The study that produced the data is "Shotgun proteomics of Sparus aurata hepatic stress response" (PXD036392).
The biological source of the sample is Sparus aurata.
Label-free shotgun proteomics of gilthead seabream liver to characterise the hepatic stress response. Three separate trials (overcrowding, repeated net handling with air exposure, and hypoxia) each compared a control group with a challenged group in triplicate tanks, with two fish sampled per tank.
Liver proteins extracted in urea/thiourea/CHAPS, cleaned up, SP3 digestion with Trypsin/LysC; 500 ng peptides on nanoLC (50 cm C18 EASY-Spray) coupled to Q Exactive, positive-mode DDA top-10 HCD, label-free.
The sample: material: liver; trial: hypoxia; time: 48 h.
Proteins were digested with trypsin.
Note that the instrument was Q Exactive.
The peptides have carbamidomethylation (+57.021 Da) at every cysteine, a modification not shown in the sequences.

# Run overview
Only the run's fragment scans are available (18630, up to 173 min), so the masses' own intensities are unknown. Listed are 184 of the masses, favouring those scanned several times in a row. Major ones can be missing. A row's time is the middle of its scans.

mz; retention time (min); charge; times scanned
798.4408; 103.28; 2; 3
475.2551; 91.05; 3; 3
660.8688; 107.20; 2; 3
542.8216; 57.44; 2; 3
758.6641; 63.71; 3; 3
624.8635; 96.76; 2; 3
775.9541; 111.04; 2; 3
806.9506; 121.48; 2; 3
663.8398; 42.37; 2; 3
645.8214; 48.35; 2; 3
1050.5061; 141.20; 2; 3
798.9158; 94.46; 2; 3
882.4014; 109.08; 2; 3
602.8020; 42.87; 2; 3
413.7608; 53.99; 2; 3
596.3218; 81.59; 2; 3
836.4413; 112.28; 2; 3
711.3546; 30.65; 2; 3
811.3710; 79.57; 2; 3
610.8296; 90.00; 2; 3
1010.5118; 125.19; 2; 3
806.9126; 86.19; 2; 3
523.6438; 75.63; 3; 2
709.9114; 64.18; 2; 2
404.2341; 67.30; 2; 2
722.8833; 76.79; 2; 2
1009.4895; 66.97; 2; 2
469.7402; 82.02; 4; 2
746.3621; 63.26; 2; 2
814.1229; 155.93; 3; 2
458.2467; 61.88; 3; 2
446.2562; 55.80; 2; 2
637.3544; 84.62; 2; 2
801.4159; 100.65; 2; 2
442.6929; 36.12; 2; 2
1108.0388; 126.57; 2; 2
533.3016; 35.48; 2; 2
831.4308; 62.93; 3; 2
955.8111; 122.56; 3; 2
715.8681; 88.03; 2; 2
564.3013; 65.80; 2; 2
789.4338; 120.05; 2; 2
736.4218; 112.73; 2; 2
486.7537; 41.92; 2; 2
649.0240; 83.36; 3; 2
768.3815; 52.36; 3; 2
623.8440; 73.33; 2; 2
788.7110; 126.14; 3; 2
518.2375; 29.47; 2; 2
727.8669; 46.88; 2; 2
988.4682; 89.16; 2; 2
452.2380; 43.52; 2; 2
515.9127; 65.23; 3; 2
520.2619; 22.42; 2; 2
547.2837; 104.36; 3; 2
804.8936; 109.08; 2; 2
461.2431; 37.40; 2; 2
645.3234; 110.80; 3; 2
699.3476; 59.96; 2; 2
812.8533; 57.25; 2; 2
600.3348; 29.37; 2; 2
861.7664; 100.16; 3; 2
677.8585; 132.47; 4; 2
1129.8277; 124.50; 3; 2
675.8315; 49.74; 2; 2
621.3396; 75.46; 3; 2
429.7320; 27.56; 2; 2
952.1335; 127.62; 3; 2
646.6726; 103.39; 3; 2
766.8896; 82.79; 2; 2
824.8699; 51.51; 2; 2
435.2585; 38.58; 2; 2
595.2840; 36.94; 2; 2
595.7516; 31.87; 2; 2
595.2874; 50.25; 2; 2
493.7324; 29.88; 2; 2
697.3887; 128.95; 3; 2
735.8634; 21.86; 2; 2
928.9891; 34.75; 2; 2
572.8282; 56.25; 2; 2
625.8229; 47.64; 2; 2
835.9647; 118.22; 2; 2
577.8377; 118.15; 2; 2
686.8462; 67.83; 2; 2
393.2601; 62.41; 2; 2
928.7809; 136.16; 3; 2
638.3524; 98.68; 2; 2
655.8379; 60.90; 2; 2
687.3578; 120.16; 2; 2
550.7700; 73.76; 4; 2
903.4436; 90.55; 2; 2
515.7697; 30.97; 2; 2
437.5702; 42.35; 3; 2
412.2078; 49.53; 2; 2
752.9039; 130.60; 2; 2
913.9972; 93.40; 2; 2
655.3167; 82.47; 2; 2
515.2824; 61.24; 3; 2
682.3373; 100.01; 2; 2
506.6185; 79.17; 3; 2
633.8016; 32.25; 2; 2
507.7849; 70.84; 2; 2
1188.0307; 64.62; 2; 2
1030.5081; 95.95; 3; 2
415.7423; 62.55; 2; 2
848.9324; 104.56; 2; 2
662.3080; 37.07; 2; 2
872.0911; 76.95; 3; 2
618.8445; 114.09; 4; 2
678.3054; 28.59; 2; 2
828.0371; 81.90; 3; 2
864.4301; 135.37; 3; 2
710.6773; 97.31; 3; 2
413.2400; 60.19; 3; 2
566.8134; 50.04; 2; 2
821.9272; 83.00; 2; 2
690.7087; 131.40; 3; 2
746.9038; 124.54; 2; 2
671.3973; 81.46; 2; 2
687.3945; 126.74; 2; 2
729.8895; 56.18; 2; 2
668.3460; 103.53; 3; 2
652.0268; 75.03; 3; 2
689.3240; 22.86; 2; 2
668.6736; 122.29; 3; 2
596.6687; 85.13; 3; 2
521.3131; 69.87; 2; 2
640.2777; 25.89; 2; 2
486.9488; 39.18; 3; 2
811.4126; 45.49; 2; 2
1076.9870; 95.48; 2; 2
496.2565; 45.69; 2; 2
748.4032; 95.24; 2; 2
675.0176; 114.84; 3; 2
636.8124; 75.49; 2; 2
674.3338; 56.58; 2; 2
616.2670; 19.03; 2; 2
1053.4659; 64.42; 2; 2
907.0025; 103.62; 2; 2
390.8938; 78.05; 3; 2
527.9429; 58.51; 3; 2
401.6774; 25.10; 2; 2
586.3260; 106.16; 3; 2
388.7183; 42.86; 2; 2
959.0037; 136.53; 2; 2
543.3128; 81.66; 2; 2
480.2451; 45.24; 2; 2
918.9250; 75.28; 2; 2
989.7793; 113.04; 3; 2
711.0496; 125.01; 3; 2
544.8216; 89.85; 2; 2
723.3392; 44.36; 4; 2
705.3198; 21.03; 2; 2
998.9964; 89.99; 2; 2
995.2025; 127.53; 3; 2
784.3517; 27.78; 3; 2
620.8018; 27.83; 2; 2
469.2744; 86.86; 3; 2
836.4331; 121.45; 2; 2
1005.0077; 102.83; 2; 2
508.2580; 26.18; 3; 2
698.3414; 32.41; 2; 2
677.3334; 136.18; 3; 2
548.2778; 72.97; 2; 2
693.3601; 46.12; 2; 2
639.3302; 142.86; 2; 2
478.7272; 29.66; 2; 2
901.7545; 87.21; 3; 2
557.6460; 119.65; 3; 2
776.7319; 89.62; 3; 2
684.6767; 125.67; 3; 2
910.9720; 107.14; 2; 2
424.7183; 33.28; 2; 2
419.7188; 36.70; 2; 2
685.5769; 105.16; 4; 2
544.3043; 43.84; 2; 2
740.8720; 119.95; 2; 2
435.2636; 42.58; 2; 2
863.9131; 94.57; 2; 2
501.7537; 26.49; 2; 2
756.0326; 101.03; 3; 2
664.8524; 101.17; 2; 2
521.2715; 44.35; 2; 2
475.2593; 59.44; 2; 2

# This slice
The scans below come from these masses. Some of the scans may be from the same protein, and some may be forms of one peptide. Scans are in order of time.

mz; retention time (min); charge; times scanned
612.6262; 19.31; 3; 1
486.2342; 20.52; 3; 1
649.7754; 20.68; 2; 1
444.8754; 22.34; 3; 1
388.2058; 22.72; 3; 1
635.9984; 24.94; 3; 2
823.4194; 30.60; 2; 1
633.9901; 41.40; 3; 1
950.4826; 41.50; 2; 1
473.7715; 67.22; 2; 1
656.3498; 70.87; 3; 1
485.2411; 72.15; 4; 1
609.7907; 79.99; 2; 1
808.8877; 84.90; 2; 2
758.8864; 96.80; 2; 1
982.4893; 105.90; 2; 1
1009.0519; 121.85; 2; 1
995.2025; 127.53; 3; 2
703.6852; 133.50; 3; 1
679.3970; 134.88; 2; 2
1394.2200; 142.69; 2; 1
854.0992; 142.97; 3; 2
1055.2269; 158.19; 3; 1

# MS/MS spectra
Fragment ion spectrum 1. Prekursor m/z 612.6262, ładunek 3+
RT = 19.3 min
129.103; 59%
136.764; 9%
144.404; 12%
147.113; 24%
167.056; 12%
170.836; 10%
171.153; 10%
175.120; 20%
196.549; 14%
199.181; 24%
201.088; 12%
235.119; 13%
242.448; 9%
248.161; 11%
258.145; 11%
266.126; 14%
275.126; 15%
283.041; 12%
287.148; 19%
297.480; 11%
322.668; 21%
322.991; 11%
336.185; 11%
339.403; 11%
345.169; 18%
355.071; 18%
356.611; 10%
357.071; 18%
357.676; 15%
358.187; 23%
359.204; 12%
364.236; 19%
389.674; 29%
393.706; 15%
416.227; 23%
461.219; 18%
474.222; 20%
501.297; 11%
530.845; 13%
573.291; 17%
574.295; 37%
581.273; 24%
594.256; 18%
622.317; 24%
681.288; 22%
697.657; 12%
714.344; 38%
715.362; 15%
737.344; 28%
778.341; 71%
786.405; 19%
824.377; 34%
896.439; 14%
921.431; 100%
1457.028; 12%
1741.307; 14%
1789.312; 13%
Candidate: HQHAVAAAEPSDTSTSAR
Posterior probability: 99%
Identified fragments:
129.103; 59% <?>
136.764; 9% <?>
144.404; 12% <?>
147.113; 24% <?>
167.056; 12% <?>
170.836; 10% <?>
171.153; 10% <?>
175.120; 20% <y1>
196.549; 14% <?>
199.181; 24% <?>
201.088; 12% <?>
235.119; 13% <?>
242.448; 9% <?>
248.161; 11% <?>
258.145; 11% <?>
266.126; 14% <b2>
275.126; 15% <?>
283.041; 12% <?>
287.148; 19% <b5(2+)>
297.480; 11% <?>
322.668; 21% <b6(2+)>
322.991; 11% <?>
336.185; 11% <?>
339.403; 11% <?>
345.169; 18% <?>
355.071; 18% <?>
356.611; 10% <?>
357.071; 18% <?>
357.676; 15% <?>
358.187; 23% <b7(2+)>
359.204; 12% <?>
364.236; 19% <?>
389.674; 29% <?>
393.706; 15% <b8(2+)>
416.227; 23% <y4-18>
461.219; 18% <y9(2+)>
474.222; 20% <b4>
501.297; 11% <?>
530.845; 13% <?>
573.291; 17% <b5>
574.295; 37% <?>
581.273; 24% <?>
594.256; 18% <?>
622.317; 24% <y6>
681.288; 22% <?>
697.657; 12% <?>
714.344; 38% <?>
715.362; 15% <b7>
737.344; 28% <y7>
778.341; 71% <?>
786.405; 19% <b8>
824.377; 34% <y8>
896.439; 14% <?>
921.431; 100% <y9>
1457.028; 12% <?>
1741.307; 14% <?>
1789.312; 13% <?>

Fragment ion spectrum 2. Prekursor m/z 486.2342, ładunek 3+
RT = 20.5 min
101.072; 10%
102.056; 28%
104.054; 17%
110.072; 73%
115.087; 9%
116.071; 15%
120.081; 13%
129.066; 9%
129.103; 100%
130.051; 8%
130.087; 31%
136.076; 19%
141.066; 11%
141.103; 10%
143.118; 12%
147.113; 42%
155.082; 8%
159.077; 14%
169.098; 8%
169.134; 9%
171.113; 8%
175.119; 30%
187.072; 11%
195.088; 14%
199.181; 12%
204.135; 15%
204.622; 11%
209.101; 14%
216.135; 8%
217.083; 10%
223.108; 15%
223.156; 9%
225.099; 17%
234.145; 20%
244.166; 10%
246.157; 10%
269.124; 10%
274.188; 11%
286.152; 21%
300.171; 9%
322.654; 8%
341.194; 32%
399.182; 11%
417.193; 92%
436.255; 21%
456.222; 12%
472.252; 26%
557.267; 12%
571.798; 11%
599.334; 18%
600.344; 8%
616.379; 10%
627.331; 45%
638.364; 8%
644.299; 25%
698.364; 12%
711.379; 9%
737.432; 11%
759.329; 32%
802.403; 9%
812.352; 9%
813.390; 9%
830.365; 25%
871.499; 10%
Candidate: ERMPLADSTDHGK
Posterior probability: 99%
Identified fragments:
101.072; 10% <?>
102.056; 28% <a1>
104.054; 17% <M immonium>
110.072; 73% <H immonium>
115.087; 9% <?>
116.071; 15% <?>
120.081; 13% <?>
129.066; 9% <?>
129.103; 100% <y1-18>
130.051; 8% <?>
130.087; 31% <y1-17>
136.076; 19% <?>
141.066; 11% <?>
141.103; 10% <?>
143.118; 12% <?>
147.113; 42% <y1>
155.082; 8% <?>
159.077; 14% <internal-AD-28>
169.098; 8% <?>
169.134; 9% <?>
171.113; 8% <?>
175.119; 30% <?>
187.072; 11% <internal-AD>
195.088; 14% <internal-HG>
199.181; 12% <?>
204.135; 15% <y2>
204.622; 11% <?>
209.101; 14% <b3(2+)>
216.135; 8% <?>
217.083; 10% <internal-TD>
223.108; 15% <?>
223.156; 9% <?>
225.099; 17% <?>
234.145; 20% <?>
244.166; 10% <?>
246.157; 10% <?>
269.124; 10% <b2-17>
274.188; 11% <?>
286.152; 21% <b2>
300.171; 9% <?>
322.654; 8% <y6(2+)>
341.194; 32% <y3>
399.182; 11% <b3-18>
417.193; 92% <b3>
436.255; 21% <?>
456.222; 12% <y4>
472.252; 26% <?>
557.267; 12% <y5>
571.798; 11% <?>
599.334; 18% <a5>
600.344; 8% <?>
616.379; 10% <?>
627.331; 45% <b5>
638.364; 8% <?>
644.299; 25% <y6>
698.364; 12% <b6>
711.379; 9% <?>
737.432; 11% <?>
759.329; 32% <y7>
802.403; 9% <?>
812.352; 9% <y8-18>
813.390; 9% <b7>
830.365; 25% <y8>
871.499; 10% <?>

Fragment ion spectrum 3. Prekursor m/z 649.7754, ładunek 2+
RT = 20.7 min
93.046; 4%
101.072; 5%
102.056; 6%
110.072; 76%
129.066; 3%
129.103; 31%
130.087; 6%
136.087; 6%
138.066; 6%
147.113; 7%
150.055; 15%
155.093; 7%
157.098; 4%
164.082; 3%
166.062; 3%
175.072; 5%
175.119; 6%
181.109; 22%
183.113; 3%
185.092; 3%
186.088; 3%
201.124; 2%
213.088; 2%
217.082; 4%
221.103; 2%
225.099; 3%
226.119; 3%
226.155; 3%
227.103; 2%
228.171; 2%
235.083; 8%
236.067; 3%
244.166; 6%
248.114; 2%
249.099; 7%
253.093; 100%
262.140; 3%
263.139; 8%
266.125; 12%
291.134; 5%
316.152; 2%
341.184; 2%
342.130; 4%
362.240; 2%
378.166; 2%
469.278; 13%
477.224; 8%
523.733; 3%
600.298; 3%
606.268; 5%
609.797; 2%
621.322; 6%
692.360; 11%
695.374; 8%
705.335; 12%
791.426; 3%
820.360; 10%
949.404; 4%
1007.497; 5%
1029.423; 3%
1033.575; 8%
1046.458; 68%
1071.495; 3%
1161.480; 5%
Candidate: HDPEDVEAACR
Posterior probability: 99%
Identified fragments:
93.046; 4% <?>
101.072; 5% <?>
102.056; 6% <E immonium>
110.072; 76% <H immonium>
129.066; 3% <?>
129.103; 31% <?>
130.087; 6% <?>
136.087; 6% <?>
138.066; 6% <?>
147.113; 7% <?>
150.055; 15% <?>
155.093; 7% <?>
157.098; 4% <?>
164.082; 3% <?>
166.062; 3% <?>
175.072; 5% <?>
175.119; 6% <y1>
181.109; 22% <?>
183.113; 3% <?>
185.092; 3% <internal-DP-28>
186.088; 3% <?>
201.124; 2% <?>
213.088; 2% <internal-DP>
217.082; 4% <?>
221.103; 2% <?>
225.099; 3% <a2>
226.119; 3% <?>
226.155; 3% <?>
227.103; 2% <internal-PE>
228.171; 2% <?>
235.083; 8% <b2-18>
236.067; 3% <?>
244.166; 6% <?>
248.114; 2% <?>
249.099; 7% <?>
253.093; 100% <b2>
262.140; 3% <?>
263.139; 8% <?>
266.125; 12% <?>
291.134; 5% <?>
316.152; 2% <?>
341.184; 2% <?>
342.130; 4% <internal-DPE>
362.240; 2% <?>
378.166; 2% <?>
469.278; 13% <?>
477.224; 8% <y4>
523.733; 3% <y9(2+)>
600.298; 3% <?>
606.268; 5% <y5>
609.797; 2% <?>
621.322; 6% <?>
692.360; 11% <?>
695.374; 8% <?>
705.335; 12% <y6>
791.426; 3% <?>
820.360; 10% <y7>
949.404; 4% <y8>
1007.497; 5% <?>
1029.423; 3% <y9-17>
1033.575; 8% <?>
1046.458; 68% <y9>
1071.495; 3% <?>
1161.480; 5% <y10>

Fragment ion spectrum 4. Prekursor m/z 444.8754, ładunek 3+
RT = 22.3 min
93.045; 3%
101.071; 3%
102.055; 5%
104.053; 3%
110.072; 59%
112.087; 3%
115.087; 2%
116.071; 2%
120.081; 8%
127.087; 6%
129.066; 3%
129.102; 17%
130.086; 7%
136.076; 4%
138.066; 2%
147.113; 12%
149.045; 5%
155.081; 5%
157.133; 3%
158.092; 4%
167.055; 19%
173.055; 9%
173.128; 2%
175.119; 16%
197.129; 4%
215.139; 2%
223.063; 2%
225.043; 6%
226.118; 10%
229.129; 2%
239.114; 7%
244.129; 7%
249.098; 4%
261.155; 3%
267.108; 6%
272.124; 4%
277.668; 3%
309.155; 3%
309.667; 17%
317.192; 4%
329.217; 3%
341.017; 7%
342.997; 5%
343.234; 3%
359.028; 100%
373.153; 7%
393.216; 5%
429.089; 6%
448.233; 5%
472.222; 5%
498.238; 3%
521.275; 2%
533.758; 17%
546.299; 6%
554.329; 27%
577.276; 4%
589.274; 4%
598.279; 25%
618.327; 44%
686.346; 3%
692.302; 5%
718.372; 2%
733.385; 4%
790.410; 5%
Candidate: HEAFRDEMAAR
Posterior probability: 99%
Identified fragments:
93.045; 3% <?>
101.071; 3% <?>
102.055; 5% <E immonium>
104.053; 3% <M immonium>
110.072; 59% <H immonium>
112.087; 3% <R-17 immonium>
115.087; 2% <?>
116.071; 2% <?>
120.081; 8% <F immonium>
127.087; 6% <?>
129.066; 3% <?>
129.102; 17% <?>
130.086; 7% <?>
136.076; 4% <?>
138.066; 2% <?>
147.113; 12% <?>
149.045; 5% <?>
155.081; 5% <?>
157.133; 3% <?>
158.092; 4% <y1-17>
167.055; 19% <?>
173.055; 9% <?>
173.128; 2% <?>
175.119; 16% <y1>
197.129; 4% <?>
215.139; 2% <?>
223.063; 2% <?>
225.043; 6% <?>
226.118; 10% <?>
229.129; 2% <y2-17>
239.114; 7% <a2>
244.129; 7% <?>
249.098; 4% <b2-18>
261.155; 3% <?>
267.108; 6% <b2>
272.124; 4% <?>
277.668; 3% <?>
309.155; 3% <?>
309.667; 17% <?>
317.192; 4% <y3>
329.217; 3% <?>
341.017; 7% <?>
342.997; 5% <?>
343.234; 3% <?>
359.028; 100% <?>
373.153; 7% <?>
393.216; 5% <?>
429.089; 6% <?>
448.233; 5% <y4>
472.222; 5% <?>
498.238; 3% <y8(2+)>
521.275; 2% <?>
533.758; 17% <y9(2+)>
546.299; 6% <?>
554.329; 27% <?>
577.276; 4% <y5>
589.274; 4% <y10-18(2+)>
598.279; 25% <y10(2+)>
618.327; 44% <?>
686.346; 3% <?>
692.302; 5% <y6>
718.372; 2% <?>
733.385; 4% <?>
790.410; 5% <?>

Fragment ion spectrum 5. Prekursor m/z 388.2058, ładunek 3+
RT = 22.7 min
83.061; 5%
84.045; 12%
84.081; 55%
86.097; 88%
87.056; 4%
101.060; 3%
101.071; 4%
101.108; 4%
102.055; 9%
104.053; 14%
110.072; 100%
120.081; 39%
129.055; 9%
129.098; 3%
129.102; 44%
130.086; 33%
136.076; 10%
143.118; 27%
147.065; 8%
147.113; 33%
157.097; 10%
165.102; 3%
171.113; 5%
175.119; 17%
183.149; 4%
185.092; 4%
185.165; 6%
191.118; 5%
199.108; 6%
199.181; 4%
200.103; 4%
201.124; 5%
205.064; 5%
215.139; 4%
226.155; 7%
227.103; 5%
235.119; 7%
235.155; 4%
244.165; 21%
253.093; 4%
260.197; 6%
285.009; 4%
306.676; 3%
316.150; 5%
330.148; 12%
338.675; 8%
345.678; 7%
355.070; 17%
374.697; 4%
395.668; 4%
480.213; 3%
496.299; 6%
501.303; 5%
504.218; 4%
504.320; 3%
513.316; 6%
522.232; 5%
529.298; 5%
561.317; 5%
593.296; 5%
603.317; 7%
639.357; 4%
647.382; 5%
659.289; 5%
Candidate: HPEASHMLLK
Posterior probability: 99%
Identified fragments:
83.061; 5% <?>
84.045; 12% <E-18 immonium>
84.081; 55% <K-17 immonium>
86.097; 88% <L/I immonium>
87.056; 4% <?>
101.060; 3% <?>
101.071; 4% <?>
101.108; 4% <K immonium>
102.055; 9% <E immonium>
104.053; 14% <M immonium>
110.072; 100% <H immonium>
120.081; 39% <?>
129.055; 9% <?>
129.098; 3% <?>
129.102; 44% <y1-18>
130.086; 33% <y1-17>
136.076; 10% <?>
143.118; 27% <?>
147.065; 8% <?>
147.113; 33% <y1>
157.097; 10% <?>
165.102; 3% <?>
171.113; 5% <?>
175.119; 17% <?>
183.149; 4% <?>
185.092; 4% <?>
185.165; 6% <?>
191.118; 5% <?>
199.108; 6% <internal-PE-28>
199.181; 4% <?>
200.103; 4% <?>
201.124; 5% <?>
205.064; 5% <?>
215.139; 4% <?>
226.155; 7% <?>
227.103; 5% <internal-PE>
235.119; 7% <b2>
235.155; 4% <?>
244.165; 21% <?>
253.093; 4% <?>
260.197; 6% <y2>
285.009; 4% <?>
306.676; 3% <?>
316.150; 5% <?>
330.148; 12% <b6(2+)>
338.675; 8% <?>
345.678; 7% <?>
355.070; 17% <?>
374.697; 4% <?>
395.668; 4% <b7(2+)>
480.213; 3% <?>
496.299; 6% <?>
501.303; 5% <?>
504.218; 4% <b5-18>
504.320; 3% <y4>
513.316; 6% <?>
522.232; 5% <b5>
529.298; 5% <?>
561.317; 5% <?>
593.296; 5% <?>
603.317; 7% <?>
639.357; 4% <?>
647.382; 5% <?>
659.289; 5% <b6>

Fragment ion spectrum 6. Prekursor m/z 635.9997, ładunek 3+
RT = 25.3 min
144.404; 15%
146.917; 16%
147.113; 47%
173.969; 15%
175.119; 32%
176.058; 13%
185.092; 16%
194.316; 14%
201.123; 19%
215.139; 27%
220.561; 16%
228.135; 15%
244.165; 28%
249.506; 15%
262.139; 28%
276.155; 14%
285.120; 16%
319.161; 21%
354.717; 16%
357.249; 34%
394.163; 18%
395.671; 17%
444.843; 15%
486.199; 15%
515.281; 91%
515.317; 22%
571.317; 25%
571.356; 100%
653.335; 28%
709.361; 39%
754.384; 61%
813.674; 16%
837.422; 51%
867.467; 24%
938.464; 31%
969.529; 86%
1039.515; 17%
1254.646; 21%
Candidate: GVQRPDTLTTGAGHPVGDK
Posterior probability: 99%
Identified fragments:
144.404; 15% <?>
146.917; 16% <?>
147.113; 47% <y1>
173.969; 15% <?>
175.119; 32% <?>
176.058; 13% <?>
185.092; 16% <?>
194.316; 14% <?>
201.123; 19% <?>
215.139; 27% <internal-TL>
220.561; 16% <?>
228.135; 15% <internal-VQ>
244.165; 28% <?>
249.506; 15% <?>
262.139; 28% <y2>
276.155; 14% <?>
285.120; 16% <?>
319.161; 21% <y3>
354.717; 16% <?>
357.249; 34% <?>
394.163; 18% <?>
395.671; 17% <?>
444.843; 15% <?>
486.199; 15% <?>
515.281; 91% <y5>
515.317; 22% <?>
571.317; 25% <?>
571.356; 100% <?>
653.335; 28% <b6>
709.361; 39% <y7>
754.384; 61% <b7>
813.674; 16% <?>
837.422; 51% <y9>
867.467; 24% <b8>
938.464; 31% <y10>
969.529; 86% <?>
1039.515; 17% <y11>
1254.646; 21% <b13>

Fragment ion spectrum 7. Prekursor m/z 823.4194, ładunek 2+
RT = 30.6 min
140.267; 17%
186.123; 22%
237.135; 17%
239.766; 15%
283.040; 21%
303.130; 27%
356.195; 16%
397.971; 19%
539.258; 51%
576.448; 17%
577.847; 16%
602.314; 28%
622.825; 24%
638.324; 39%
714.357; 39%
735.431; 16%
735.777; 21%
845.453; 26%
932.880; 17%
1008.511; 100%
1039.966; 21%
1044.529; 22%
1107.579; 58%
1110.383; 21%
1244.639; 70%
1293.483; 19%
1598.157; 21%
Candidate: STNVHVYSRPGASAIS
Posterior probability: 90%
Identified fragments:
140.267; 17% <?>
186.123; 22% <?>
237.135; 17% <internal-VH>
239.766; 15% <?>
283.040; 21% <?>
303.130; 27% <b3>
356.195; 16% <?>
397.971; 19% <?>
539.258; 51% <b5>
576.448; 17% <?>
577.847; 16% <?>
602.314; 28% <y7>
622.825; 24% <y12(2+)>
638.324; 39% <b6>
714.357; 39% <b14(2+)>
735.431; 16% <?>
735.777; 21% <?>
845.453; 26% <y9>
932.880; 17% <?>
1008.511; 100% <y10>
1039.966; 21% <?>
1044.529; 22% <b9>
1107.579; 58% <y11>
1110.383; 21% <?>
1244.639; 70% <y12>
1293.483; 19% <?>
1598.157; 21% <?>

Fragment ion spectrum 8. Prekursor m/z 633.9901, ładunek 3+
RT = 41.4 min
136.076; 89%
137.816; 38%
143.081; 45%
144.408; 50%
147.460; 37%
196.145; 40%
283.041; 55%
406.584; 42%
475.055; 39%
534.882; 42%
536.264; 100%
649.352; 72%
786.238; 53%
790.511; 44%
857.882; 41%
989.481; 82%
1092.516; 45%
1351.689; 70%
Candidate: AAVGNHPVQDVYLSSNTK
Posterior probability: 60%
Identified fragments:
136.076; 89% <Y immonium>
137.816; 38% <?>
143.081; 45% <b2>
144.408; 50% <?>
147.460; 37% <?>
196.145; 40% <?>
283.041; 55% <?>
406.584; 42% <?>
475.055; 39% <?>
534.882; 42% <?>
536.264; 100% <y5>
649.352; 72% <y6>
786.238; 53% <?>
790.511; 44% <?>
857.882; 41% <?>
989.481; 82% <b10>
1092.516; 45% <?>
1351.689; 70% <?>

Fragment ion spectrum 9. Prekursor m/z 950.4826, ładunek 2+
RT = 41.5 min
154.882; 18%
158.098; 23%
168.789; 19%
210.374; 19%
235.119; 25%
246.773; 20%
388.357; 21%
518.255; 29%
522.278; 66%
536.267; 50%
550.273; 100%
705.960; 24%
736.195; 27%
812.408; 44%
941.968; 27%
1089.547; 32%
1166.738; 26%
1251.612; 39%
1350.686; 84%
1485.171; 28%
Candidate: AAVGNHPVQDVYLSSNTK
Posterior probability: 60%
Identified fragments:
154.882; 18% <?>
158.098; 23% <?>
168.789; 19% <?>
210.374; 19% <?>
235.119; 25% <internal-HP>
246.773; 20% <?>
388.357; 21% <?>
518.255; 29% <y5-18>
522.278; 66% <a6>
536.267; 50% <y5>
550.273; 100% <b6>
705.960; 24% <?>
736.195; 27% <?>
812.408; 44% <y7>
941.968; 27% <precursor-17(2+)>
1089.547; 32% <?>
1166.738; 26% <?>
1251.612; 39% <b12>
1350.686; 84% <y12>
1485.171; 28% <?>

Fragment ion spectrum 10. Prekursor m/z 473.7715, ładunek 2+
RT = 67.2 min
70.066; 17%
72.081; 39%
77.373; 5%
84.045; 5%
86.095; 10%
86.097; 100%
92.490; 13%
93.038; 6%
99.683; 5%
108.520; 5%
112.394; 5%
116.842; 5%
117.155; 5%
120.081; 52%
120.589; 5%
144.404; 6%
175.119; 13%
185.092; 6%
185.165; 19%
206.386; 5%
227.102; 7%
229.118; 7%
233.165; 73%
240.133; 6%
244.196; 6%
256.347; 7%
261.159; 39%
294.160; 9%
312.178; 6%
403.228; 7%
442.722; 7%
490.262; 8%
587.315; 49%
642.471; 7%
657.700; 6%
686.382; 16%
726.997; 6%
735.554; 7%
Candidate: FIVPSVER
Posterior probability: 99%
Identified fragments:
70.066; 17% <P immonium>
72.081; 39% <V immonium>
77.373; 5% <?>
84.045; 5% <E-18 immonium>
86.095; 10% <?>
86.097; 100% <L/I immonium>
92.490; 13% <?>
93.038; 6% <?>
99.683; 5% <?>
108.520; 5% <?>
112.394; 5% <?>
116.842; 5% <?>
117.155; 5% <?>
120.081; 52% <F immonium>
120.589; 5% <?>
144.404; 6% <?>
175.119; 13% <y1>
185.092; 6% <internal-PS>
185.165; 19% <?>
206.386; 5% <?>
227.102; 7% <?>
229.118; 7% <internal-VE>
233.165; 73% <a2>
240.133; 6% <?>
244.196; 6% <?>
256.347; 7% <?>
261.159; 39% <b2>
294.160; 9% <y5(2+)>
312.178; 6% <?>
403.228; 7% <y3>
442.722; 7% <?>
490.262; 8% <y4>
587.315; 49% <y5>
642.471; 7% <?>
657.700; 6% <?>
686.382; 16% <y6>
726.997; 6% <?>
735.554; 7% <?>

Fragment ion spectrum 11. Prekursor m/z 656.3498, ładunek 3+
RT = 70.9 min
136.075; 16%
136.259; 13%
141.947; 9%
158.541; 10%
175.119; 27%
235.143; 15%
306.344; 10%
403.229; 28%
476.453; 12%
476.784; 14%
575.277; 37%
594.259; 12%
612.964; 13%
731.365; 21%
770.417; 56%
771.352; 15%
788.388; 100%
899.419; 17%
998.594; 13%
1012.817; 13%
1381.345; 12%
Candidate: YVIHTVGPIAQGGVGDVER
Posterior probability: 90%
Identified fragments:
136.075; 16% <Y immonium>
136.259; 13% <?>
141.947; 9% <?>
158.541; 10% <?>
175.119; 27% <y1>
235.143; 15% <a2>
306.344; 10% <?>
403.229; 28% <y3>
476.453; 12% <?>
476.784; 14% <?>
575.277; 37% <y5>
594.259; 12% <?>
612.964; 13% <?>
731.365; 21% <y7>
770.417; 56% <b7>
771.352; 15% <?>
788.388; 100% <y8>
899.419; 17% <y9-17>
998.594; 13% <?>
1012.817; 13% <?>
1381.345; 12% <?>

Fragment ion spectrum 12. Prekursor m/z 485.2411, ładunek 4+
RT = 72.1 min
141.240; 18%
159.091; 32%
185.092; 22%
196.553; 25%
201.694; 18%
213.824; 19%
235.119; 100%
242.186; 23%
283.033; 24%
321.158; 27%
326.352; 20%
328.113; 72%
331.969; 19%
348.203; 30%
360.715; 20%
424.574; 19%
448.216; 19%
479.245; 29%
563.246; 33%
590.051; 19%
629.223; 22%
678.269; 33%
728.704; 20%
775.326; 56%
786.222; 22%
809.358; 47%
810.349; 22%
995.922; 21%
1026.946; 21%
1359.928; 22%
Candidate: LKPHLMSQDIPDDWDK
Posterior probability: 90%
Identified fragments:
141.240; 18% <?>
159.091; 32% <W immonium>
185.092; 22% <?>
196.553; 25% <?>
201.694; 18% <?>
213.824; 19% <?>
235.119; 100% <?>
242.186; 23% <b2>
283.033; 24% <?>
321.158; 27% <?>
326.352; 20% <?>
328.113; 72% <internal-PDD>
331.969; 19% <?>
348.203; 30% <internal-PHL>
360.715; 20% <b6(2+)>
424.574; 19% <?>
448.216; 19% <y3>
479.245; 29% <internal-PHLM>
563.246; 33% <y4>
590.051; 19% <?>
629.223; 22% <internal-PDDWD>
678.269; 33% <y5>
728.704; 20% <?>
775.326; 56% <y6>
786.222; 22% <?>
809.358; 47% <?>
810.349; 22% <?>
995.922; 21% <?>
1026.946; 21% <?>
1359.928; 22% <?>

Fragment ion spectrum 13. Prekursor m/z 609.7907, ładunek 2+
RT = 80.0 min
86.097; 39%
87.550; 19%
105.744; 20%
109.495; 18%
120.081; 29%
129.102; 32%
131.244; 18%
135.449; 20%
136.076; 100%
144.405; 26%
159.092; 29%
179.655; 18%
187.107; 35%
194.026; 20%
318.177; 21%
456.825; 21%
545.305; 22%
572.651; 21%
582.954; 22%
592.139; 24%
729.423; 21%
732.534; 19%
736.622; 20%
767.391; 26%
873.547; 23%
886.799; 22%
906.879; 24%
Candidate: DGSDWILNGNK
Posterior probability: 60%
Identified fragments:
86.097; 39% <L/I immonium>
87.550; 19% <?>
105.744; 20% <?>
109.495; 18% <?>
120.081; 29% <?>
129.102; 32% <y1-18>
131.244; 18% <?>
135.449; 20% <?>
136.076; 100% <?>
144.405; 26% <?>
159.092; 29% <W immonium>
179.655; 18% <?>
187.107; 35% <?>
194.026; 20% <?>
318.177; 21% <y3>
456.825; 21% <?>
545.305; 22% <y5>
572.651; 21% <?>
582.954; 22% <?>
592.139; 24% <?>
729.423; 21% <?>
732.534; 19% <?>
736.622; 20% <?>
767.391; 26% <?>
873.547; 23% <?>
886.799; 22% <?>
906.879; 24% <?>

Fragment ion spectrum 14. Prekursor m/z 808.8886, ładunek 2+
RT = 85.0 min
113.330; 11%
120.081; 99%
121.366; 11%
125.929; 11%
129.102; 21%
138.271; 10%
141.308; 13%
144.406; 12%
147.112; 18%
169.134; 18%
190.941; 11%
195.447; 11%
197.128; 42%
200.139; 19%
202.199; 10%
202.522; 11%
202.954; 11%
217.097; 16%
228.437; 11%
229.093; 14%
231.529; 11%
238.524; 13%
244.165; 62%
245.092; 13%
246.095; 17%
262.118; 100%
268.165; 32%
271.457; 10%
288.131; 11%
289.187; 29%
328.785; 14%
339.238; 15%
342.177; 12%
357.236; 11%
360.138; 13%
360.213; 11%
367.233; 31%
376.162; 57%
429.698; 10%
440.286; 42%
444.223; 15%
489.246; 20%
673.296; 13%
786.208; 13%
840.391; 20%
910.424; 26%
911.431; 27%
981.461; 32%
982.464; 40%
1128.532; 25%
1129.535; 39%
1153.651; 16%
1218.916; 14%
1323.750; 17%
Candidate: FNNLFAAGNYSEAAK
Posterior probability: 99%
Identified fragments:
113.330; 11% <?>
120.081; 99% <F immonium>
121.366; 11% <?>
125.929; 11% <?>
129.102; 21% <y1-18>
138.271; 10% <?>
141.308; 13% <?>
144.406; 12% <?>
147.112; 18% <y1>
169.134; 18% <?>
190.941; 11% <?>
195.447; 11% <?>
197.128; 42% <?>
200.139; 19% <y2-18>
202.199; 10% <?>
202.522; 11% <?>
202.954; 11% <?>
217.097; 16% <?>
228.437; 11% <?>
229.093; 14% <?>
231.529; 11% <?>
238.524; 13% <?>
244.165; 62% <?>
245.092; 13% <b2-17>
246.095; 17% <?>
262.118; 100% <b2>
268.165; 32% <?>
271.457; 10% <?>
288.131; 11% <?>
289.187; 29% <y3>
328.785; 14% <?>
339.238; 15% <?>
342.177; 12% <internal-NNL>
357.236; 11% <?>
360.138; 13% <?>
360.213; 11% <?>
367.233; 31% <?>
376.162; 57% <b3>
429.698; 10% <?>
440.286; 42% <?>
444.223; 15% <?>
489.246; 20% <b4>
673.296; 13% <?>
786.208; 13% <?>
840.391; 20% <?>
910.424; 26% <y9>
911.431; 27% <y9 iso1>
981.461; 32% <y10>
982.464; 40% <?>
1128.532; 25% <y11>
1129.535; 39% <?>
1153.651; 16% <?>
1218.916; 14% <?>
1323.750; 17% <?>

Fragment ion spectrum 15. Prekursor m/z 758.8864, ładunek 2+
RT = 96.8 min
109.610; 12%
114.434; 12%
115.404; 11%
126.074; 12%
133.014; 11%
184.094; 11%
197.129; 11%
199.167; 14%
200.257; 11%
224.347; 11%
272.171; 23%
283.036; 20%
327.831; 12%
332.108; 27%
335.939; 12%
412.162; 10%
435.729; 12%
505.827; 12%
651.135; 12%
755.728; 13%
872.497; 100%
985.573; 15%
Candidate: TDDAEIPVQYLPR
Posterior probability: 90%
Identified fragments:
109.610; 12% <?>
114.434; 12% <?>
115.404; 11% <?>
126.074; 12% <?>
133.014; 11% <?>
184.094; 11% <?>
197.129; 11% <internal-PV>
199.167; 14% <?>
200.257; 11% <?>
224.347; 11% <?>
272.171; 23% <y2>
283.036; 20% <?>
327.831; 12% <?>
332.108; 27% <b3>
335.939; 12% <?>
412.162; 10% <?>
435.729; 12% <?>
505.827; 12% <?>
651.135; 12% <?>
755.728; 13% <?>
872.497; 100% <y7>
985.573; 15% <y8>

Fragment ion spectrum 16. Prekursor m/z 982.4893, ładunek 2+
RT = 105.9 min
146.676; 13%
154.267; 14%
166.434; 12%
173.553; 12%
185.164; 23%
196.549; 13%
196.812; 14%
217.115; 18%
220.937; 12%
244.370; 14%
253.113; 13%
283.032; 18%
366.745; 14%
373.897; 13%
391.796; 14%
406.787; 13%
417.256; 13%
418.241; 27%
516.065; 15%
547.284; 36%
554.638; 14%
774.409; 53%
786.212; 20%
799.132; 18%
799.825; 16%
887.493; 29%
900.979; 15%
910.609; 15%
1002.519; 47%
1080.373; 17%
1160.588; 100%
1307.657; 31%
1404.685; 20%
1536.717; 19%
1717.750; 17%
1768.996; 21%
Candidate: LVSQDNFGTDLGAVEAATR
Posterior probability: 90%
Identified fragments:
146.676; 13% <?>
154.267; 14% <?>
166.434; 12% <?>
173.553; 12% <?>
185.164; 23% <a2>
196.549; 13% <?>
196.812; 14% <?>
217.115; 18% <?>
220.937; 12% <?>
244.370; 14% <?>
253.113; 13% <?>
283.032; 18% <?>
366.745; 14% <?>
373.897; 13% <?>
391.796; 14% <?>
406.787; 13% <?>
417.256; 13% <?>
418.241; 27% <y4>
516.065; 15% <?>
547.284; 36% <y5>
554.638; 14% <?>
774.409; 53% <y8>
786.212; 20% <?>
799.132; 18% <?>
799.825; 16% <?>
887.493; 29% <y9>
900.979; 15% <?>
910.609; 15% <?>
1002.519; 47% <y10>
1080.373; 17% <?>
1160.588; 100% <y12>
1307.657; 31% <y13>
1404.685; 20% <?>
1536.717; 19% <y15>
1717.750; 17% <?>
1768.996; 21% <?>

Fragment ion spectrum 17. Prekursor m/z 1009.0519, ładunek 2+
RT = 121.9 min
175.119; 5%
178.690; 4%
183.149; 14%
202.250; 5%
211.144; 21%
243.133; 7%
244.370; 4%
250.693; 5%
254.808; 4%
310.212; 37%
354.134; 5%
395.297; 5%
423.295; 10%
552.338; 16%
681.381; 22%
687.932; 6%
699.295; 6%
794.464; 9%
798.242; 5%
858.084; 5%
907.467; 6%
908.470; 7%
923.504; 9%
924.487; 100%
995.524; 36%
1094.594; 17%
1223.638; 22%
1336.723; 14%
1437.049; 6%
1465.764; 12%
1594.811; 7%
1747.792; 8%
Candidate: PLVIEEIEVAPPQANELR
Posterior probability: 99%
Identified fragments:
175.119; 5% <y1>
178.690; 4% <?>
183.149; 14% <a2>
202.250; 5% <?>
211.144; 21% <b2>
243.133; 7% <internal-IE>
244.370; 4% <?>
250.693; 5% <?>
254.808; 4% <?>
310.212; 37% <b3>
354.134; 5% <?>
395.297; 5% <?>
423.295; 10% <b4>
552.338; 16% <b5>
681.381; 22% <b6>
687.932; 6% <?>
699.295; 6% <?>
794.464; 9% <b7>
798.242; 5% <?>
858.084; 5% <?>
907.467; 6% <y8-17>
908.470; 7% <?>
923.504; 9% <b8>
924.487; 100% <y8>
995.524; 36% <y9>
1094.594; 17% <y10>
1223.638; 22% <y11>
1336.723; 14% <y12>
1437.049; 6% <?>
1465.764; 12% <y13>
1594.811; 7% <y14>
1747.792; 8% <?>

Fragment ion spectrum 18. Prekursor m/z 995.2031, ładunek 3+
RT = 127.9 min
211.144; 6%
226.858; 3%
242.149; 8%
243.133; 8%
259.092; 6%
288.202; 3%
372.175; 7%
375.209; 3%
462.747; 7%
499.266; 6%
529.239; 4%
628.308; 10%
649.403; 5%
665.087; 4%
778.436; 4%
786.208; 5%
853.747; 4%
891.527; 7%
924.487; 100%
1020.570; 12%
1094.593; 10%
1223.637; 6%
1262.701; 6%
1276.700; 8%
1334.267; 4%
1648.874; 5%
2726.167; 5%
Against scan 17, this peptide measures about 966.50 Da heavier. The peaks in common include scan 17's y8, y10 and y11. Shifted by that mass: that scan's b3 to 1276.700 (b12 here).
Candidate: AAVAWEPNKPLVIEEIEVAPPQANELR
Posterior probability: 90%
Identified fragments:
211.144; 6% <internal-PL>
226.858; 3% <?>
242.149; 8% <b3>
243.133; 8% <internal-IE>
259.092; 6% <internal-EE>
288.202; 3% <y2>
372.175; 7% <internal-IEE>
375.209; 3% <?>
462.747; 7% <y8(2+)>
499.266; 6% <b5>
529.239; 4% <?>
628.308; 10% <b6>
649.403; 5% <internal-PNKPLV>
665.087; 4% <?>
778.436; 4% <?>
786.208; 5% <?>
853.747; 4% <?>
891.527; 7% <?>
924.487; 100% <y8>
1020.570; 12% <?>
1094.593; 10% <y10>
1223.637; 6% <y11>
1262.701; 6% <?>
1276.700; 8% <b12>
1334.267; 4% <?>
1648.874; 5% <?>
2726.167; 5% <?>

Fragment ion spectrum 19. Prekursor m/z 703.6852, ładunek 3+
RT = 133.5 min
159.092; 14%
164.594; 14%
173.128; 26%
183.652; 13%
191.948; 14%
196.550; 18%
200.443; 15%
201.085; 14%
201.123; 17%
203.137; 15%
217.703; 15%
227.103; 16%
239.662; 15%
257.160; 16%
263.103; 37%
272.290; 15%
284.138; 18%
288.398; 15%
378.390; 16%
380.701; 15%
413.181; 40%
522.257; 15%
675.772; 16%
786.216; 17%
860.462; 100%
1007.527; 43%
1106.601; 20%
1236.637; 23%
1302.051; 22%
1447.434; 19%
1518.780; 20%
Candidate: FDLNTPWEVFPAYREPK
Posterior probability: 90%
Identified fragments:
159.092; 14% <W immonium>
164.594; 14% <?>
173.128; 26% <?>
183.652; 13% <?>
191.948; 14% <?>
196.550; 18% <?>
200.443; 15% <?>
201.085; 14% <?>
201.123; 17% <?>
203.137; 15% <?>
217.703; 15% <?>
227.103; 16% <?>
239.662; 15% <?>
257.160; 16% <?>
263.103; 37% <b2>
272.290; 15% <?>
284.138; 18% <?>
288.398; 15% <?>
378.390; 16% <?>
380.701; 15% <?>
413.181; 40% <internal-PWE>
522.257; 15% <?>
675.772; 16% <?>
786.216; 17% <?>
860.462; 100% <y7>
1007.527; 43% <y8>
1106.601; 20% <y9>
1236.637; 23% <?>
1302.051; 22% <?>
1447.434; 19% <?>
1518.780; 20% <y12>

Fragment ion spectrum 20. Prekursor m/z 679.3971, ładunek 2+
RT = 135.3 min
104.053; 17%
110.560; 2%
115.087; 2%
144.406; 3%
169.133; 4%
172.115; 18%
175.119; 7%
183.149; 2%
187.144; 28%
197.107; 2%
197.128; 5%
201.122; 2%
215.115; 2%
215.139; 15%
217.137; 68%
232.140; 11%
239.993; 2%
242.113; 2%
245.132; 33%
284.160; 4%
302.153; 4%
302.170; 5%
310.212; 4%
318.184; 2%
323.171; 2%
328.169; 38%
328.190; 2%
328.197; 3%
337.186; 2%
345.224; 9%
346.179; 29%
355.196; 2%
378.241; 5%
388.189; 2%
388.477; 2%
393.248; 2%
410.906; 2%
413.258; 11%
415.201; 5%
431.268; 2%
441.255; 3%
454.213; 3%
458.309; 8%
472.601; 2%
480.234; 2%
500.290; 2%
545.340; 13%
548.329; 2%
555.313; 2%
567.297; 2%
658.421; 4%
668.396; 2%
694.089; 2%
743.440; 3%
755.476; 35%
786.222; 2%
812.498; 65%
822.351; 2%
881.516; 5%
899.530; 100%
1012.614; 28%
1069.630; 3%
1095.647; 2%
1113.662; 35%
Candidate: MLTLSGPLSIIGR
Posterior probability: 99%
Identified fragments:
104.053; 17% <M immonium>
110.560; 2% <?>
115.087; 2% <?>
144.406; 3% <?>
169.133; 4% <?>
172.115; 18% <?>
175.119; 7% <y1>
183.149; 2% <?>
187.144; 28% <internal-LT-28>
197.107; 2% <?>
197.128; 5% <internal-LT-18>
201.122; 2% <internal-LS>
215.115; 2% <y2-17>
215.139; 15% <internal-LT>
217.137; 68% <a2>
232.140; 11% <y2>
239.993; 2% <?>
242.113; 2% <internal-SGP>
245.132; 33% <b2>
284.160; 4% <internal-TLS-18>
302.153; 4% <?>
302.170; 5% <internal-TLS>
310.212; 4% <?>
318.184; 2% <a3>
323.171; 2% <?>
328.169; 38% <b3-18>
328.190; 2% <?>
328.197; 3% <y3-17>
337.186; 2% <?>
345.224; 9% <y3>
346.179; 29% <b3>
355.196; 2% <internal-LSGP>
378.241; 5% <y7(2+)>
388.189; 2% <?>
388.477; 2% <?>
393.248; 2% <?>
410.906; 2% <?>
413.258; 11% <?>
415.201; 5% <?>
431.268; 2% <?>
441.255; 3% <b4-18>
454.213; 3% <?>
458.309; 8% <y4>
472.601; 2% <?>
480.234; 2% <?>
500.290; 2% <?>
545.340; 13% <y5>
548.329; 2% <y11-18(2+)>
555.313; 2% <?>
567.297; 2% <?>
658.421; 4% <y6>
668.396; 2% <?>
694.089; 2% <?>
743.440; 3% <?>
755.476; 35% <y7>
786.222; 2% <?>
812.498; 65% <y8>
822.351; 2% <?>
881.516; 5% <y9-18>
899.530; 100% <y9>
1012.614; 28% <y10>
1069.630; 3% <?>
1095.647; 2% <y11-18>
1113.662; 35% <y11>

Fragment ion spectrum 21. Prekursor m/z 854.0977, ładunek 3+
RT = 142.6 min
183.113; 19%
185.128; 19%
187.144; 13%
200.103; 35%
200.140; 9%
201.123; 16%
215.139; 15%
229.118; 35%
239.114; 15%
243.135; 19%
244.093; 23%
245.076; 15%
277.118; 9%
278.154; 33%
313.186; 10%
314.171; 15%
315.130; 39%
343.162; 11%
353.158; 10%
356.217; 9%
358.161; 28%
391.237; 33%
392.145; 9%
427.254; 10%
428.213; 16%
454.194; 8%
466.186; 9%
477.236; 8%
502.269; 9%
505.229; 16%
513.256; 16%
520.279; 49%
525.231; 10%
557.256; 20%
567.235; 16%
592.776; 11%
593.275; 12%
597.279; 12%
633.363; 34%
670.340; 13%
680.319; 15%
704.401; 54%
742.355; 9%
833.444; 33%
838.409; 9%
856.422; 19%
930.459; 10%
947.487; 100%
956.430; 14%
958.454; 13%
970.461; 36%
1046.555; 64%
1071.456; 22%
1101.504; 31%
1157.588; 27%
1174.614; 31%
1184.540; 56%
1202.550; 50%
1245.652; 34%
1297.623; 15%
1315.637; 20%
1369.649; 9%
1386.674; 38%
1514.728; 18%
Candidate: LDEFITHNMTLAQVNEAIELMK
Posterior probability: 99%
Identified fragments:
183.113; 19% <?>
185.128; 19% <internal-LA>
187.144; 13% <internal-IT-28>
200.103; 35% <internal-AQ>
200.140; 9% <?>
201.123; 16% <a2>
215.139; 15% <internal-IT>
229.118; 35% <b2>
239.114; 15% <internal-TH>
243.135; 19% <internal-IE>
244.093; 23% <internal-NE>
245.076; 15% <internal-DE>
277.118; 9% <internal-EF>
278.154; 33% <y2>
313.186; 10% <internal-LAQ>
314.171; 15% <internal-EAI>
315.130; 39% <internal-NEA>
343.162; 11% <internal-VNE>
353.158; 10% <internal-THN>
356.217; 9% <internal-IEL>
358.161; 28% <b3>
391.237; 33% <y3>
392.145; 9% <internal-DEF>
427.254; 10% <internal-AIEL>
428.213; 16% <internal-NEAI>
454.194; 8% <?>
466.186; 9% <?>
477.236; 8% <a4>
502.269; 9% <y4-18>
505.229; 16% <b4>
513.256; 16% <?>
520.279; 49% <y4>
525.231; 10% <?>
557.256; 20% <?>
567.235; 16% <?>
592.776; 11% <b10-18(2+)>
593.275; 12% <b10-18(2+) iso1>
597.279; 12% <?>
633.363; 34% <y5>
670.340; 13% <?>
680.319; 15% <?>
704.401; 54% <y6>
742.355; 9% <?>
833.444; 33% <y7>
838.409; 9% <b7-18>
856.422; 19% <b7>
930.459; 10% <y8-17>
947.487; 100% <y8>
956.430; 14% <?>
958.454; 13% <?>
970.461; 36% <b8>
1046.555; 64% <y9>
1071.456; 22% <?>
1101.504; 31% <b9>
1157.588; 27% <y10-17>
1174.614; 31% <y10>
1184.540; 56% <b10-18>
1202.550; 50% <b10>
1245.652; 34% <y11>
1297.623; 15% <b11-18>
1315.637; 20% <b11>
1369.649; 9% <b12-17>
1386.674; 38% <b12>
1514.728; 18% <b13>

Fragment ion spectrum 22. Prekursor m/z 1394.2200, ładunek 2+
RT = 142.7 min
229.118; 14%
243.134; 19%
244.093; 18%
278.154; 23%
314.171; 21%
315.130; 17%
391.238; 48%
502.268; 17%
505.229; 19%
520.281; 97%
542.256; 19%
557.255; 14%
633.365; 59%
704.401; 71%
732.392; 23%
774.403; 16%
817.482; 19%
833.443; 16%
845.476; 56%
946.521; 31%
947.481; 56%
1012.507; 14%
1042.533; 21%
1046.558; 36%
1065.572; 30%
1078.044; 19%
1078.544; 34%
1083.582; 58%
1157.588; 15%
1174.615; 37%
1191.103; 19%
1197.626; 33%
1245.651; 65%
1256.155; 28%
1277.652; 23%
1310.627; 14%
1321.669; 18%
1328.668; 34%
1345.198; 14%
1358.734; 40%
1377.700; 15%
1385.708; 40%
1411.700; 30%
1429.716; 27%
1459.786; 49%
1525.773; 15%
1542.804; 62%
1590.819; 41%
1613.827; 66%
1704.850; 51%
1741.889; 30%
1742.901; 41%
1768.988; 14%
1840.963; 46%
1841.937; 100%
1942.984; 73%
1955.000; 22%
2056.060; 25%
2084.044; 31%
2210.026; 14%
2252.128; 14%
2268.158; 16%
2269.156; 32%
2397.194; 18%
Compared with scan 21, this peptide measures about 227.15 Da heavier. Recurring here: that scan's y4, y5, y6, y7, y8, y9, y10 and y11. Moved by the same mass: that scan's b4 to 732.392 (b6 here), b7 to 1083.582 (b9 here), b8 to 1197.626 (b10 here), b9 to 1328.668 (b11 here), b10 to 1429.716 (b12 here).
Candidate: VKLDEFITHNMTLAQVNEAIELMK
Posterior probability: 98%
Identified fragments:
229.118; 14% <internal-LD>
243.134; 19% <internal-IE>
244.093; 18% <internal-NE>
278.154; 23% <y2>
314.171; 21% <internal-EAI>
315.130; 17% <internal-NEA>
391.238; 48% <y3>
502.268; 17% <y4-18>
505.229; 19% <internal-LDEF>
520.281; 97% <y4>
542.256; 19% <?>
557.255; 14% <?>
633.365; 59% <y5>
704.401; 71% <y6>
732.392; 23% <b6>
774.403; 16% <?>
817.482; 19% <a7>
833.443; 16% <y7>
845.476; 56% <b7>
946.521; 31% <b8>
947.481; 56% <y8>
1012.507; 14% <?>
1042.533; 21% <b18(2+)>
1046.558; 36% <y9>
1065.572; 30% <b9-18>
1078.044; 19% <b19(2+)>
1078.544; 34% <b19(2+) iso1>
1083.582; 58% <b9>
1157.588; 15% <y10-17>
1174.615; 37% <y10>
1191.103; 19% <?>
1197.626; 33% <b10>
1245.651; 65% <y11>
1256.155; 28% <?>
1277.652; 23% <?>
1310.627; 14% <?>
1321.669; 18% <?>
1328.668; 34% <b11>
1345.198; 14% <?>
1358.734; 40% <y12>
1377.700; 15% <?>
1385.708; 40% <precursor-17(2+)>
1411.700; 30% <b12-18>
1429.716; 27% <b12>
1459.786; 49% <y13>
1525.773; 15% <b13-17>
1542.804; 62% <b13>
1590.819; 41% <y14>
1613.827; 66% <b14>
1704.850; 51% <y15>
1741.889; 30% <b15>
1742.901; 41% <b15 iso1>
1768.988; 14% <?>
1840.963; 46% <b16>
1841.937; 100% <y16>
1942.984; 73% <y17>
1955.000; 22% <b17>
2056.060; 25% <y18>
2084.044; 31% <b18>
2210.026; 14% <?>
2252.128; 14% <?>
2268.158; 16% <b20>
2269.156; 32% <b20 iso1>
2397.194; 18% <b21>

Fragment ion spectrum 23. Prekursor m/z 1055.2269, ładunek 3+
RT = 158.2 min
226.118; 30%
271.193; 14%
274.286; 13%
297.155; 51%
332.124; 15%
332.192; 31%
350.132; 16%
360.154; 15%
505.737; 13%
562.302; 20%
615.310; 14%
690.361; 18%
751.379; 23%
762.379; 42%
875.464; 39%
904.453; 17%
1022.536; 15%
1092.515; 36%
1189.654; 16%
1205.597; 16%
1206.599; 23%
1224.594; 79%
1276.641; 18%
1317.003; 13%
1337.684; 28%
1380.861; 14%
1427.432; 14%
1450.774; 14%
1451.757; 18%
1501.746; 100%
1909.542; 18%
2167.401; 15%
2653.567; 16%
Candidate: FPFDAAIIFSDILVIPQALGMDVQMVQGK
Posterior probability: 98%
Identified fragments:
226.118; 30% <internal-PQ>
271.193; 14% <?>
274.286; 13% <?>
297.155; 51% <internal-PQA>
332.124; 15% <internal-FSD-18>
332.192; 31% <y3>
350.132; 16% <internal-FSD>
360.154; 15% <internal-PFD>
505.737; 13% <?>
562.302; 20% <y5>
615.310; 14% <internal-PFDAAI>
690.361; 18% <y6>
751.379; 23% <y14(2+)>
762.379; 42% <b7>
875.464; 39% <b8>
904.453; 17% <y8>
1022.536; 15% <b9>
1092.515; 36% <y10>
1189.654; 16% <?>
1205.597; 16% <y11>
1206.599; 23% <b11-18>
1224.594; 79% <b11>
1276.641; 18% <y12>
1317.003; 13% <?>
1337.684; 28% <b12>
1380.861; 14% <?>
1427.432; 14% <?>
1450.774; 14% <b13>
1451.757; 18% <y27-17(2+)>
1501.746; 100% <y14>
1909.542; 18% <?>
2167.401; 15% <?>
2653.567; 16% <?>

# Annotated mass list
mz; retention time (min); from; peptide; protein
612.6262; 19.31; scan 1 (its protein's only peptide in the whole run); HQHAVAAAEPSDTSTSAR; SPAG9 (rests on one peptide)
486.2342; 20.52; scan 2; ERMPLADSTDHGK; SPTBN2
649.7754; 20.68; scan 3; HDPEDVEAACR; akr1a1a
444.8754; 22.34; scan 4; HEAFRDEMAAR; SPTBN2
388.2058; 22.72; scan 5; HPEASHMLLK; UROD
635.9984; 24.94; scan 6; GVQRPDTLTTGAGHPVGDK; CAT
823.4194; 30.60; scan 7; STNVHVYSRPGASAIS; CAT
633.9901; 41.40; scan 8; AAVGNHPVQDVYLSSNTK (uncertain); PBLD, if the peptide is right
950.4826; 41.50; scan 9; AAVGNHPVQDVYLSSNTK (uncertain); PBLD, if the peptide is right
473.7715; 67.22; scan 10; FIVPSVER; akr1a1a
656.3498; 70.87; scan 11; YVIHTVGPIAQGGVGDVER; MACROD1
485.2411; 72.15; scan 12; LKPHLMSQDIPDDWDK; P4HB
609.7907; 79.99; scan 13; DGSDWILNGNK (uncertain); ACADL, if the peptide is right
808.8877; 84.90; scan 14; FNNLFAAGNYSEAAK; cltca
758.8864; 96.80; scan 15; TDDAEIPVQYLPR; SIRT5
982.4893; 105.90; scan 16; LVSQDNFGTDLGAVEAATR; SPTBN2
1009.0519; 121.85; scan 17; PLVIEEIEVAPPQANELR; Alcohol dehydrogenase 1 (A0A671WN04)
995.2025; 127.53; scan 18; AAVAWEPNKPLVIEEIEVAPPQANELR; Alcohol dehydrogenase 1 (A0A671WN04)
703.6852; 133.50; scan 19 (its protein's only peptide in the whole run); FDLNTPWEVFPAYREPK; NDUFS3 (rests on one peptide)
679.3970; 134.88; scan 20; MLTLSGPLSIIGR; Cu-Zn-SOD
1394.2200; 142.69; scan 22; VKLDEFITHNMTLAQVNEAIELMK; Alcohol dehydrogenase 1 (A0A671WN04)
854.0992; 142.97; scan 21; LDEFITHNMTLAQVNEAIELMK; Alcohol dehydrogenase 1 (A0A671WN04)
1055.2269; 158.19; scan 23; FPFDAAIIFSDILVIPQALGMDVQMVQGK; UROD

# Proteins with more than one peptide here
- Scans 2, 4 and 16: 3 peptides of Spectrin beta chain (SPTBN2, A0A671YL93). These scans cover residues 430-448, 666-676 and 1489-1501 of its 2360 residues.
- Scans 3 and 10: 2 peptides of alcohol dehydrogenase (NADP(+)) (akr1a1a, A0A671VS04). These scans cover residues 85-95 and 297-304 of its 324 residues.
- Scans 5 and 23: 2 peptides of Uroporphyrinogen decarboxylase (UROD, A0A671WWX7). These scans cover residues 91-119 and 199-208 of its 382 residues.
- Scans 6 and 7: 2 peptides of Catalase (CAT, M9P0A8). These scans cover residues 20-38 and 509-524 of its 529 residues.
- Scans 17, 18, 21 and 22: 4 peptides of Alcohol dehydrogenase 1 (LOC115566466, A0A671WN04). These scans cover residues 12-38 and 341-364 of its 398 residues.